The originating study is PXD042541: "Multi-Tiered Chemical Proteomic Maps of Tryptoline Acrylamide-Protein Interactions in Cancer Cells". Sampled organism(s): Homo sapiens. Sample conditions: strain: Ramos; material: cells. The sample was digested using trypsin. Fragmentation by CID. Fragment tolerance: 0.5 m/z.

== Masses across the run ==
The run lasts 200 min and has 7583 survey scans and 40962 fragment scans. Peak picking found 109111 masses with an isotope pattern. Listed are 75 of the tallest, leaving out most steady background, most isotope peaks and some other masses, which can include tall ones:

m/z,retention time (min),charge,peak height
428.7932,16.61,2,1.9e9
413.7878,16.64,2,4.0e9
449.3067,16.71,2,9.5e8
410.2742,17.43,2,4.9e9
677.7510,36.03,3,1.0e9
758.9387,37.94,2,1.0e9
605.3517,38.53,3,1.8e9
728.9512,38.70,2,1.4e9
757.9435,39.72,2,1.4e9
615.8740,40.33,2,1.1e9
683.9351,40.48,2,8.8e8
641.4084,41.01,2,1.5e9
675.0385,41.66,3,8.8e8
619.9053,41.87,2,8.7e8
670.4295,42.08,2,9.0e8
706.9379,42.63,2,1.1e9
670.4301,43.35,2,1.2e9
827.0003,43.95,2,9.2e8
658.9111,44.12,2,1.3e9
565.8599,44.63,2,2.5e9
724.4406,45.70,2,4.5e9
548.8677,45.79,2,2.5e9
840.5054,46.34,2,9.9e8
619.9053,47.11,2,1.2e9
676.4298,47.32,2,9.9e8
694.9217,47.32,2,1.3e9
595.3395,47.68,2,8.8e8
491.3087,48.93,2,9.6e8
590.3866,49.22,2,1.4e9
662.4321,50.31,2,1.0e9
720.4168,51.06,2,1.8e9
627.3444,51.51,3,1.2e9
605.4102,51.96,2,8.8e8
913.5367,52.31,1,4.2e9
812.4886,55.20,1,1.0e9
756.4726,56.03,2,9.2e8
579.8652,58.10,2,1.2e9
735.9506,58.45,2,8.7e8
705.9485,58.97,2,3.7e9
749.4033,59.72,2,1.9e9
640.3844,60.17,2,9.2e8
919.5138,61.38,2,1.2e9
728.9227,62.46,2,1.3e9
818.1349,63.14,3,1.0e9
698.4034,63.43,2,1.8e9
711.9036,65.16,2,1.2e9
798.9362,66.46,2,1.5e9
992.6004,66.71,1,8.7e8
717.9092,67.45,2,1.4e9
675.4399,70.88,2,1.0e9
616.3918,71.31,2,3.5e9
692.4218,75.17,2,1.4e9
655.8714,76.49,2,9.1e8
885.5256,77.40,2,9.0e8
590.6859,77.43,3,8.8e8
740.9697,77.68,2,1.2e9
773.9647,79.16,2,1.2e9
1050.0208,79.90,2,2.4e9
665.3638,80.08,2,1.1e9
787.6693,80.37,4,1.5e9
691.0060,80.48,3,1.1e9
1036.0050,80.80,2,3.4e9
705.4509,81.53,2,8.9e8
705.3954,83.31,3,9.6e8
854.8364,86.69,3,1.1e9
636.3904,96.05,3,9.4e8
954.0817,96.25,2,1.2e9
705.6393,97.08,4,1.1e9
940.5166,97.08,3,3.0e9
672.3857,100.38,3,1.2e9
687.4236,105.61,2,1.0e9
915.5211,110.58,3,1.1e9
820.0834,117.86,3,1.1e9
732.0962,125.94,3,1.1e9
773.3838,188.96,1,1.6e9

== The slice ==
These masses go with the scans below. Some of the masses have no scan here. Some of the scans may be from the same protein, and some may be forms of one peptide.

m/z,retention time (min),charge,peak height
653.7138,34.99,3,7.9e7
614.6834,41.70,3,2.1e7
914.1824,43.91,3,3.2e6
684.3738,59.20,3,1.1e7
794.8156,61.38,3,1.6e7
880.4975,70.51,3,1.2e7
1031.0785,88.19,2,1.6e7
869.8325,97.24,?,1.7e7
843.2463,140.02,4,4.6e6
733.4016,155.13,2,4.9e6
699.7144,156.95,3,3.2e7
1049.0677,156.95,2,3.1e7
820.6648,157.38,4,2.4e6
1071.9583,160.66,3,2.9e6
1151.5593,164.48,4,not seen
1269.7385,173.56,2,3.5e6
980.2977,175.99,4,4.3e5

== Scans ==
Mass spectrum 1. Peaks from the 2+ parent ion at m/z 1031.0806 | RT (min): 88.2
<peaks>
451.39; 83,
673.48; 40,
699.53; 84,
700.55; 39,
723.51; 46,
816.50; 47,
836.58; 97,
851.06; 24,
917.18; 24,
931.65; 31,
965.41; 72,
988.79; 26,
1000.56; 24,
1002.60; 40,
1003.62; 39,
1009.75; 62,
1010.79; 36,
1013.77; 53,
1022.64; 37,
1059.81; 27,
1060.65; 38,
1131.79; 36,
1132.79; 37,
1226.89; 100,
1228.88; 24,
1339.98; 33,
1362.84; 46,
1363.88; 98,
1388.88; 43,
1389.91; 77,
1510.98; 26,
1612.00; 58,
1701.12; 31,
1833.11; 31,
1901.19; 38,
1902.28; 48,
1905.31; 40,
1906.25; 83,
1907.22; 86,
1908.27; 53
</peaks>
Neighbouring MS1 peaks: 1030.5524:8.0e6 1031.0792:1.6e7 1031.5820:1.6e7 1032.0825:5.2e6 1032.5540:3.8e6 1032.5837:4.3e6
Peaks accounted for:
451.39	y1
673.48	b4
699.53	y3
700.55	y3+i
1002.60	y6
1059.81	b8
1131.79	y7
1362.84	b11
1388.88	y10
Possible sequences:
1. [+304.2071]-GPTLGSIETSDFTK[+304.2071] [90%]
Source protein: Ubiquitin-conjugating enzyme E2 J2 (UBE2J2, Q8N2K1)

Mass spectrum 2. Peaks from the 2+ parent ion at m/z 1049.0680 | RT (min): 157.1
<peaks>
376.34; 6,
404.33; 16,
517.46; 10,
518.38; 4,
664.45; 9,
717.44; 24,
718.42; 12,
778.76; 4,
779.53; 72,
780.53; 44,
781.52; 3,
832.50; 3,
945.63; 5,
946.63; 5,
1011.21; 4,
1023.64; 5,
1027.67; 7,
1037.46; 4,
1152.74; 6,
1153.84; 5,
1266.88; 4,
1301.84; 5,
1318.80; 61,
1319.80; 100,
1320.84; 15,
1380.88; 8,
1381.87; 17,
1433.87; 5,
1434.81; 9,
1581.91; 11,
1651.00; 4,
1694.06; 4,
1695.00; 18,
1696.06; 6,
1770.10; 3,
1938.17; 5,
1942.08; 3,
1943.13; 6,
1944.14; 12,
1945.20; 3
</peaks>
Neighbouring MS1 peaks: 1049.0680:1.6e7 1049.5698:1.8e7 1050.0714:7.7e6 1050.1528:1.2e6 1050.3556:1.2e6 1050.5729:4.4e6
Peaks accounted for:
376.34	a1
404.33	b1
517.46	b2
518.38	b2+i
664.45	b3
717.44	y7
718.42	y7+i
779.53	b4
780.53	b4+i
832.50	y8
945.63	y9
1023.64	b6
1152.74	b7
1153.84	b7+i
1301.84	y12-NH3
1318.80	y12
1380.88	b9
1433.87	y13
1651.00	b12-NH3
1694.06	y15
Possible sequences:
1. [+304.2071]-VLFDPFELDTSVTPGR [99%]
Source protein: Periodic tryptophan protein 2 homolog (PWP2, Q15269)

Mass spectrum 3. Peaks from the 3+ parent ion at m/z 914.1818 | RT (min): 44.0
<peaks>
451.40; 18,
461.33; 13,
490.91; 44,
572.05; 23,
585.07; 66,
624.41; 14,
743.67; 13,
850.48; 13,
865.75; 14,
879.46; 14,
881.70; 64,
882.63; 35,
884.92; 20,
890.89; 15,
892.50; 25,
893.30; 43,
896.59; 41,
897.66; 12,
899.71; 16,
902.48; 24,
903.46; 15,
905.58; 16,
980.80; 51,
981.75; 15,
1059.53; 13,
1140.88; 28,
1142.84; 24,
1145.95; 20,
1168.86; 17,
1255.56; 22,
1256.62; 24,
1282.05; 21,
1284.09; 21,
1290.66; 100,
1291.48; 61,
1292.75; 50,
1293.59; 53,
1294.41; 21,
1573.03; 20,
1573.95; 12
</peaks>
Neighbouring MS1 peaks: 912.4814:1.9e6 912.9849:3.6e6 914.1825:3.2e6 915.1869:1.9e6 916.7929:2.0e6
Peaks accounted for:
451.40	y1
461.33	b2
490.91	y3²⁺
572.05	b8²⁺
585.07	y5²⁺
624.41	b3
743.67	y8²⁺
865.75	y2-H2O
899.71	b6
980.80	y3
981.75	y3+i
1059.53	y14²⁺
1140.88	y15²⁺
1142.84	b8
1145.95	b16²⁺
1168.86	y5
1284.09	y6
1573.03	b12
1573.95	b12+i
Possible sequences:
1. [+304.2071]-GVYSSTNELTTDSTPK[+304.2071]K[+304.2071] [99%]
Source protein: NEDD4-binding protein 1 (N4BP1, O75113)

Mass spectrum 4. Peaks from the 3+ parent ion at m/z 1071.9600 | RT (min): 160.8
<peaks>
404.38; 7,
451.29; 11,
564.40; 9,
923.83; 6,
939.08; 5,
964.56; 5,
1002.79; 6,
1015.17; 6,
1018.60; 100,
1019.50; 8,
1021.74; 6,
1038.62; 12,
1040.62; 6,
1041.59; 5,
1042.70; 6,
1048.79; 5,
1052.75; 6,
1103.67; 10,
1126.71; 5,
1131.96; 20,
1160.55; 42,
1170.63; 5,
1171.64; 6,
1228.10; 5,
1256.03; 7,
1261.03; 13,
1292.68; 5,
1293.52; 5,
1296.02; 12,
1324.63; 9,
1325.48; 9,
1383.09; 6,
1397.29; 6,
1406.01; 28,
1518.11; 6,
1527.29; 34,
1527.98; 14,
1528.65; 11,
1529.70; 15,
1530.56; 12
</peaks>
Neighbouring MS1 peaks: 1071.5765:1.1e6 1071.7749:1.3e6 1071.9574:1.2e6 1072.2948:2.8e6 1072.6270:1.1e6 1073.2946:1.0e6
Peaks accounted for:
404.38	b1
451.29	y1
923.83	b14²⁺
1038.62	b7
1040.62	y12²⁺
1126.71	y4
1256.03	y5
1261.03	b17²⁺
1296.02	y17²⁺
1324.63	y18²⁺
1406.01	y19²⁺
Possible sequences:
1. [+304.2071]-VYGPSTEPLLLLEEIEK[+304.2071]ENK[+304.2071] [99%]
Source protein: NEDD4-binding protein 1 (N4BP1, O75113)

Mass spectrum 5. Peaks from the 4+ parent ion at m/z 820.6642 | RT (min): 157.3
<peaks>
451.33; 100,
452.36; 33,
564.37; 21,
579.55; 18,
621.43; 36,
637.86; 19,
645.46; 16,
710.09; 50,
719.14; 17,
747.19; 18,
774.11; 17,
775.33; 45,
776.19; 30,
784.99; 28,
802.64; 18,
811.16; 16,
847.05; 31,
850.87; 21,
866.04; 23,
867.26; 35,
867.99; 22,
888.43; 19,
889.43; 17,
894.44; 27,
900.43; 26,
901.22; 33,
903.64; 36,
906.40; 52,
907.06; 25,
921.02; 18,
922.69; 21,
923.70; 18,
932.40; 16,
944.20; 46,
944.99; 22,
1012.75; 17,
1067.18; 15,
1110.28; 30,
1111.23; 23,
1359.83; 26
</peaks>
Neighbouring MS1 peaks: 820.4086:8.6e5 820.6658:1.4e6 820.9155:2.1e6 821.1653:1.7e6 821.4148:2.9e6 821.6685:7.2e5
Peaks accounted for:
451.33	y1
452.36	y1+i
784.99	y10²⁺
922.69	y12²⁺
1110.28	y15²⁺
Possible sequences:
1. [+304.2071]-EITTSPQIM[+15.9949]DDC[+57.0215]YYQGHILNEK[+304.2071] [55%]
Source protein: Disintegrin and metalloproteinase domain-containing protein 28 (ADAM28, Q9UKQ2), if the peptide is right

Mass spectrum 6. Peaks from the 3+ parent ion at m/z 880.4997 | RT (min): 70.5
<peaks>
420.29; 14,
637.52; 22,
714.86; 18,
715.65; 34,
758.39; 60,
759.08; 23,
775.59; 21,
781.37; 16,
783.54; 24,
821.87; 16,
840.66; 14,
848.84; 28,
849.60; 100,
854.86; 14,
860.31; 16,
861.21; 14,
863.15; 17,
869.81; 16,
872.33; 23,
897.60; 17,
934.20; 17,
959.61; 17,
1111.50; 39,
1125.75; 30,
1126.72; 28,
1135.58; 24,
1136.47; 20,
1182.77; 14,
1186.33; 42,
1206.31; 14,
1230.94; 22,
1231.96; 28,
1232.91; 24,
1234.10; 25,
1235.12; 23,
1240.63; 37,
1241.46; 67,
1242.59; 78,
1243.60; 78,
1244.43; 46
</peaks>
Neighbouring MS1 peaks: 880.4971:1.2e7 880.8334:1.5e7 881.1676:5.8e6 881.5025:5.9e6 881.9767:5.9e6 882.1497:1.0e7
Peaks accounted for:
420.29	b1
758.39	y12²⁺
783.54	b4
863.15	y14-H2O²⁺
869.81	b14²⁺
872.33	y14²⁺
897.60	b5
959.61	y6
1125.75	b7
1135.58	b16²⁺
1182.77	b8
1230.94	y9
Possible sequences:
1. [+304.2071]-DYTVNLDGQVAEAGVK[+304.2071]PVR [99%]
Source protein: Mediator of RNA polymerase II transcription subunit 26 (MED26, O95402)

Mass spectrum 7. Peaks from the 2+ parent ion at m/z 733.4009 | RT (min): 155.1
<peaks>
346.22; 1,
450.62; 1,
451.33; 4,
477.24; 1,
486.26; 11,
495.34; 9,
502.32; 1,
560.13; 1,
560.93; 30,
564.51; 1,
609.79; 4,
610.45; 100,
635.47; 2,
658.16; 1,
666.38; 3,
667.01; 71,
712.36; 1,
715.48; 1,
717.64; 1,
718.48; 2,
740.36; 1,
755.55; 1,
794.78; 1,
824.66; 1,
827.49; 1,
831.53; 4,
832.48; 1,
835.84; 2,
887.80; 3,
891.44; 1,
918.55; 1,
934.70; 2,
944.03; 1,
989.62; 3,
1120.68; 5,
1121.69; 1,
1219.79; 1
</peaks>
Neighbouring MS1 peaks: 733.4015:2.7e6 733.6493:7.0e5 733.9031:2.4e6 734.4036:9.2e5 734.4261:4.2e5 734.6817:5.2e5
Peaks accounted for:
346.22	y3
477.24	y4
831.53	b5
832.48	b5+i
918.55	b6
989.62	b7
1120.68	b8
1121.69	b8+i
Possible sequences:
1. [+304.2071]-DLNALSAMVLD [90%]
Source protein: NEDD4-binding protein 1 (N4BP1, O75113)

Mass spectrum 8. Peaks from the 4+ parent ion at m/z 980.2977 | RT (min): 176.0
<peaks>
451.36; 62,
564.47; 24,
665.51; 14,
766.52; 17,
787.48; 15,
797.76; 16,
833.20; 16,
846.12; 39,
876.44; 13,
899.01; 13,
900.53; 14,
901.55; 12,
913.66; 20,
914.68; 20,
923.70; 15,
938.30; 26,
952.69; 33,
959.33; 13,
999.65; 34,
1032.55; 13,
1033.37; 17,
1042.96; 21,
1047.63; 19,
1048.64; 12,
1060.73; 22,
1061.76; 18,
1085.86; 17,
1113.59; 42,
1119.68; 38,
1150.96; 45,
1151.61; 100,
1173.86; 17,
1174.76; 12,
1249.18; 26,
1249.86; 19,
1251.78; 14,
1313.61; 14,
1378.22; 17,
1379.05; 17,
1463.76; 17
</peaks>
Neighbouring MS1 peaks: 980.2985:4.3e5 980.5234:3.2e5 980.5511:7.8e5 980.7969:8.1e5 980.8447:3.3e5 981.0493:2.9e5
Peaks accounted for:
451.36	y1
564.47	y2
665.51	y3
876.44	b5
923.70	y5
1032.55	b15²⁺
1249.18	b16²⁺
1313.61	b17²⁺
1378.22	b18²⁺
Possible sequences:
1. [+304.2071]-FVPDLEDIVNFEELVK[+304.2071]EEGLAEETLK[+304.2071] [90%]
Source protein: WASH complex subunit 4 (WASHC4, Q2M389)

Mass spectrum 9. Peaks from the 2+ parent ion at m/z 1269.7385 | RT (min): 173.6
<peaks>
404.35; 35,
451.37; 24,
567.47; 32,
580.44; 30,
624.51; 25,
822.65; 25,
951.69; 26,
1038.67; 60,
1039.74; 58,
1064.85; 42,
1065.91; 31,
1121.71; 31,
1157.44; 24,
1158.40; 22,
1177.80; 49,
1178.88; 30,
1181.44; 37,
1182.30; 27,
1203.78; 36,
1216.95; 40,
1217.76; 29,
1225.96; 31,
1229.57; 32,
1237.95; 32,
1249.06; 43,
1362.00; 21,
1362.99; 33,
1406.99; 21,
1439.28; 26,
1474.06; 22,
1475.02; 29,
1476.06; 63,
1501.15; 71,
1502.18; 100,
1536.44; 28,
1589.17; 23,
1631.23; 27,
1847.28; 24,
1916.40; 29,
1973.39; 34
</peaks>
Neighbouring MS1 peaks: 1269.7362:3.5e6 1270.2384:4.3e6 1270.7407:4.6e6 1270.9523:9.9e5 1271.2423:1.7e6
Compared with scan 4, the neutral mass is about 675.40 Da lighter. Recurring here: that scan's b1, b7 and y1. Shifted by that mass: that scan's y5 to 580.44 (y2 here).
Peaks accounted for:
404.35	b1
451.37	y1
567.47	b2
580.44	y2
624.51	b3
822.65	y4
951.69	y5
1038.67	b7
1064.85	y6
1065.91	y6+i
1177.80	y7
1178.88	y7+i
1362.00	b10
1475.02	b11
1501.15	y10
Possible sequences:
1. [+304.2071]-VYGPSTEPLLLLEEIEK[+304.2071] [99%]
Source protein: NEDD4-binding protein 1 (N4BP1, O75113)

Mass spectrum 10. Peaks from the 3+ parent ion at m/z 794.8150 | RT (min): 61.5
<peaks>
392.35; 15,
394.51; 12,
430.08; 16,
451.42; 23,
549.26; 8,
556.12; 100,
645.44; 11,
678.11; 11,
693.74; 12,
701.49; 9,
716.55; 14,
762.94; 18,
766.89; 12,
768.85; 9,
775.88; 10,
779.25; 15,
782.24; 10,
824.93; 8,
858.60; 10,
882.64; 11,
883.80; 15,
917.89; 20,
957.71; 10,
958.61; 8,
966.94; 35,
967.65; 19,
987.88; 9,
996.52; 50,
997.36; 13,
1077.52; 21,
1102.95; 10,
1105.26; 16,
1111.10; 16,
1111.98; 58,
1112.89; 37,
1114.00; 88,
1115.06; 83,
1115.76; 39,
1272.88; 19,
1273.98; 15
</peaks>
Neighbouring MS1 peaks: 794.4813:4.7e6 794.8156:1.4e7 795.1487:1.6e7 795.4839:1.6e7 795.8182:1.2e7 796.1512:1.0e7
Peaks accounted for:
392.35	b1
394.51	b6²⁺
430.08	b7²⁺
451.42	y1
556.12	y5²⁺
645.44	b4
678.11	y7²⁺
716.55	b5
762.94	y9²⁺
824.93	y11-H2O²⁺
858.60	b7
883.80	y2
957.71	b8
966.94	b15²⁺
996.52	y15²⁺
1111.10	y5
1272.88	b11
1273.98	b11+i
Possible sequences:
1. [+304.2071]-SPGVAAAVAEDGGLK[+304.2071]K[+304.2071] [99%]
Source protein: DCN1-like protein 5 (DCUN1D5, Q9BTE7)

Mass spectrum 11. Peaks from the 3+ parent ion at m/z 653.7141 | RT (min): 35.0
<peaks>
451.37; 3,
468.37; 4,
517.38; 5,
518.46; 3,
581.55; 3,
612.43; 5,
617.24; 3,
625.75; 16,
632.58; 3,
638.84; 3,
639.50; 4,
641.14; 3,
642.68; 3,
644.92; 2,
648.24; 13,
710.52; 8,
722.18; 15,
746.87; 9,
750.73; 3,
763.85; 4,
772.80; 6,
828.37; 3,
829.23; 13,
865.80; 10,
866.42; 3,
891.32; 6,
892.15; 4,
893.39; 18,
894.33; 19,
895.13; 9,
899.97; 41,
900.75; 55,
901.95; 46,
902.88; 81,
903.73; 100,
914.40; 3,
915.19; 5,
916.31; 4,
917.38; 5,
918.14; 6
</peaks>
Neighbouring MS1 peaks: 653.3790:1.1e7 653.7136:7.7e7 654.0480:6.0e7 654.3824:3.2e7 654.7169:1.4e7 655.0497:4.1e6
Peaks accounted for:
468.37	b1
517.38	y4
581.55	b2
625.75	y8²⁺
710.52	b3
722.18	b7²⁺
746.87	y10²⁺
829.23	b9²⁺
893.39	b10²⁺
Possible sequences:
1. [+304.2071]-YLENGK[+304.2071]ETLQR [99%]
Source protein: HLA class I histocompatibility antigen, A alpha chain (HLA-A, P04439) (or a close relative)

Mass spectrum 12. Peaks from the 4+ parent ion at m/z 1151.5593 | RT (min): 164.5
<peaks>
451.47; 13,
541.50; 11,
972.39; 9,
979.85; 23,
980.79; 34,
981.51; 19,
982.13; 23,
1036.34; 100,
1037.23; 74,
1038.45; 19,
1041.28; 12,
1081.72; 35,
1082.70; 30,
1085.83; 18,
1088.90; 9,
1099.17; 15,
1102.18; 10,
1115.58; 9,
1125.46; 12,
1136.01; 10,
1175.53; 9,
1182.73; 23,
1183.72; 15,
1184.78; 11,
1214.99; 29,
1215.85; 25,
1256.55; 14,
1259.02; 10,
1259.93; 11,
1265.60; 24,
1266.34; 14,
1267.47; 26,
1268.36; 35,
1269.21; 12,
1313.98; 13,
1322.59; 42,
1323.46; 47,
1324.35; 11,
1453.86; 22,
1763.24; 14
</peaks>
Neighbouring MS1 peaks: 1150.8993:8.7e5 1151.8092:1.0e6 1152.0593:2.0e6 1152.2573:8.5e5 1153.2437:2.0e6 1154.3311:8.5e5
Peaks accounted for:
451.47	y1
541.50	y6²⁺
979.85	b14²⁺
1036.34	b15²⁺
1081.72	y6
1082.70	y6+i
1088.90	y16²⁺
1115.58	b7
1182.73	y7
1183.72	y7+i
1214.99	b18²⁺
1265.60	b19²⁺
1267.47	y19²⁺
1322.59	b20²⁺
1323.46	y20²⁺
Possible sequences:
1. [+304.2071]-SQTAEYMQSHVEDFLPFLTNPNTGDMYTPEEFQK[+304.2071] [90%]
Source protein: Deubiquitinase OTUD6B (OTUD6B, Q8N6M0)

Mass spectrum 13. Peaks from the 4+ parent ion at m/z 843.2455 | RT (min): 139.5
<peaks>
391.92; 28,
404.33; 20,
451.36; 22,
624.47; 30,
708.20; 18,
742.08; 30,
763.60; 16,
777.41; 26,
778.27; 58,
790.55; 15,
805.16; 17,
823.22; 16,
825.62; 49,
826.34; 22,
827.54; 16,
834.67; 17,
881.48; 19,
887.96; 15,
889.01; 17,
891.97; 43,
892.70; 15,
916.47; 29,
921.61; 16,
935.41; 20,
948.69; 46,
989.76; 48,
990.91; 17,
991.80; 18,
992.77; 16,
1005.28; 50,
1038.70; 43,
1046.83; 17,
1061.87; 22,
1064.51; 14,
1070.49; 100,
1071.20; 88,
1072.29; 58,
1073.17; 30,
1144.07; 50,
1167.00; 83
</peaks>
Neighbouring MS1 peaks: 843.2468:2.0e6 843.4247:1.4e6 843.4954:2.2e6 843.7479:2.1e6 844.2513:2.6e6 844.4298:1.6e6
Compared with scan 9, this peptide measures about 831.49 Da heavier. Recurring here: scan 9's b1, b3 and b7.
Peaks accounted for:
404.33	b1
624.47	b3
708.20	y12³⁺
778.27	y14³⁺
790.55	b5-H2O
881.48	a6
916.47	y18³⁺
935.41	y19³⁺
948.69	y10²⁺
989.76	y20³⁺
1005.28	y11²⁺
1038.70	b7
1061.87	y12²⁺
1167.00	y14²⁺
Possible sequences:
1. [+304.2071]-VYGPSTEPLLLLEEIEK[+304.2071]ENK[+304.2071]R [90%]
Source protein: NEDD4-binding protein 1 (N4BP1, O75113)

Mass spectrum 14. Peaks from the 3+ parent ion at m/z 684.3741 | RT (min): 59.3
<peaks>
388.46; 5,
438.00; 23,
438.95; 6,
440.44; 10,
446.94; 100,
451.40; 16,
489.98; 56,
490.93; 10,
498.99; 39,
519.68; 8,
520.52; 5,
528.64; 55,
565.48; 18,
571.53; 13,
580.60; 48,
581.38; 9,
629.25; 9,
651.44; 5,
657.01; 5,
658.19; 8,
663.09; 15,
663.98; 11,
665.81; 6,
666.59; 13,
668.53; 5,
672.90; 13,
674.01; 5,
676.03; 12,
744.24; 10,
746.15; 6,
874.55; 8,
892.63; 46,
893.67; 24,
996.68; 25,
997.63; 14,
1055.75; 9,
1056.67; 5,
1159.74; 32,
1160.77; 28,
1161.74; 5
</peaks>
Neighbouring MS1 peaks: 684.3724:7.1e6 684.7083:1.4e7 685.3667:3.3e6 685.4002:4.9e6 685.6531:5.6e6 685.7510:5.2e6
Peaks accounted for:
440.44	b6-H2O²⁺
446.94	y5²⁺
451.40	y1
489.98	b7-H2O²⁺
498.99	b7²⁺
528.64	y6²⁺
565.48	y2
571.53	b8-H2O²⁺
580.60	b8²⁺
629.25	b9²⁺
651.44	b3-NH3
657.01	y9²⁺
666.59	y3
668.53	b3
744.24	b11²⁺
874.55	y5-H2O
892.63	y5
893.67	y5+i
996.68	b7
997.63	b7+i
1055.75	y6
1056.67	y6+i
1159.74	b8
1160.77	b8+i
Possible sequences:
1. [+304.2071]-EFSAGTVYPETNK[+304.2071] [99%]
Source protein: NEDD4-binding protein 1 (N4BP1, O75113)

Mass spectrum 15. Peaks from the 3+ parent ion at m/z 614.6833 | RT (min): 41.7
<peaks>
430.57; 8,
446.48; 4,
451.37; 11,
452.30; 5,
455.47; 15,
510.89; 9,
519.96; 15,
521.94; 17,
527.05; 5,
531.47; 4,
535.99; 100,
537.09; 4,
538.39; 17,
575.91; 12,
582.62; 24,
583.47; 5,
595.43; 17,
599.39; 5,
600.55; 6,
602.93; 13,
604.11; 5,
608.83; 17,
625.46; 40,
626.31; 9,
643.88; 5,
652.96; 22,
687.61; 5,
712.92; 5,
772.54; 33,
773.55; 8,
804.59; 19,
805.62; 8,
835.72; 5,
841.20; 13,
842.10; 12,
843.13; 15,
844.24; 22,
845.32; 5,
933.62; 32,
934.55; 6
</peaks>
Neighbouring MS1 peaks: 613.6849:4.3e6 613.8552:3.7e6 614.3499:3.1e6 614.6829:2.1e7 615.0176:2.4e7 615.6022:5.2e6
Peaks accounted for:
451.37	y1
455.47	y5²⁺
510.89	y6-H2O²⁺
519.96	y6²⁺
527.05	b7-H2O²⁺
531.47	b2
535.99	b7²⁺
538.39	y2
608.83	precursor-H2O³⁺
625.46	y3
626.31	y3+i
643.88	b9-H2O²⁺
652.96	b9²⁺
687.61	b10-H2O²⁺
712.92	y10²⁺
772.54	y4
773.55	y4+i
804.59	b5
805.62	b5+i
933.62	b6
934.55	b6+i
Possible sequences:
1. [+304.2071]-LISGEEHFSSK[+304.2071] [99%]
Source protein: DCN1-like protein 5 (DCUN1D5, Q9BTE7)

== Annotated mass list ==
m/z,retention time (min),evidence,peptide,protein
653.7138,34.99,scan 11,[+304.2071]-YLENGK[+304.2071]ETLQR,HLA-A (or a close relative)
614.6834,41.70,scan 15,[+304.2071]-LISGEEHFSSK[+304.2071],DCUN1D5
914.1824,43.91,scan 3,[+304.2071]-GVYSSTNELTTDSTPK[+304.2071]K[+304.2071],N4BP1
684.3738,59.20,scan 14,[+304.2071]-EFSAGTVYPETNK[+304.2071],N4BP1
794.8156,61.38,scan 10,[+304.2071]-SPGVAAAVAEDGGLK[+304.2071]K[+304.2071],DCUN1D5
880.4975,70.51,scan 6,[+304.2071]-DYTVNLDGQVAEAGVK[+304.2071]PVR,MED26
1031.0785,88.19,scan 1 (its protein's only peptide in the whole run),[+304.2071]-GPTLGSIETSDFTK[+304.2071],UBE2J2 (rests on one peptide)
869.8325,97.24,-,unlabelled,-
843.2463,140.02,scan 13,[+304.2071]-VYGPSTEPLLLLEEIEK[+304.2071]ENK[+304.2071]R,N4BP1
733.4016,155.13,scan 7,[+304.2071]-DLNALSAMVLD,N4BP1
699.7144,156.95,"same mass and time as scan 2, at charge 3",[+304.2071]-VLFDPFELDTSVTPGR,PWP2
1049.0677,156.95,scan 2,[+304.2071]-VLFDPFELDTSVTPGR,PWP2
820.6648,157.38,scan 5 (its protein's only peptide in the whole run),[+304.2071]-EITTSPQIM[+15.9949]DDC[+57.0215]YYQGHILNEK[+304.2071] (uncertain),"ADAM28, if the peptide is right (rests on one peptide)"
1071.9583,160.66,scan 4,[+304.2071]-VYGPSTEPLLLLEEIEK[+304.2071]ENK[+304.2071],N4BP1
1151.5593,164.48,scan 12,[+304.2071]-SQTAEYMQSHVEDFLPFLTNPNTGDMYTPEEFQK[+304.2071],OTUD6B
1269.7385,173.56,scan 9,[+304.2071]-VYGPSTEPLLLLEEIEK[+304.2071],N4BP1
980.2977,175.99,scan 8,[+304.2071]-FVPDLEDIVNFEELVK[+304.2071]EEGLAEETLK[+304.2071],WASHC4

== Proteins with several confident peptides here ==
- Scans 3, 4, 7, 9, 13 and 14: 6 peptides of NEDD4-binding protein 1 (N4BP1, O75113). These scans cover residues 370-390, 396-408, 413-429 and 886-896 of its 896 residues.
- Scans 10 and 15: 2 peptides of DCN1-like protein 5 (DCUN1D5, Q9BTE7). These scans cover residues 9-24 and 39-49 of its 237 residues.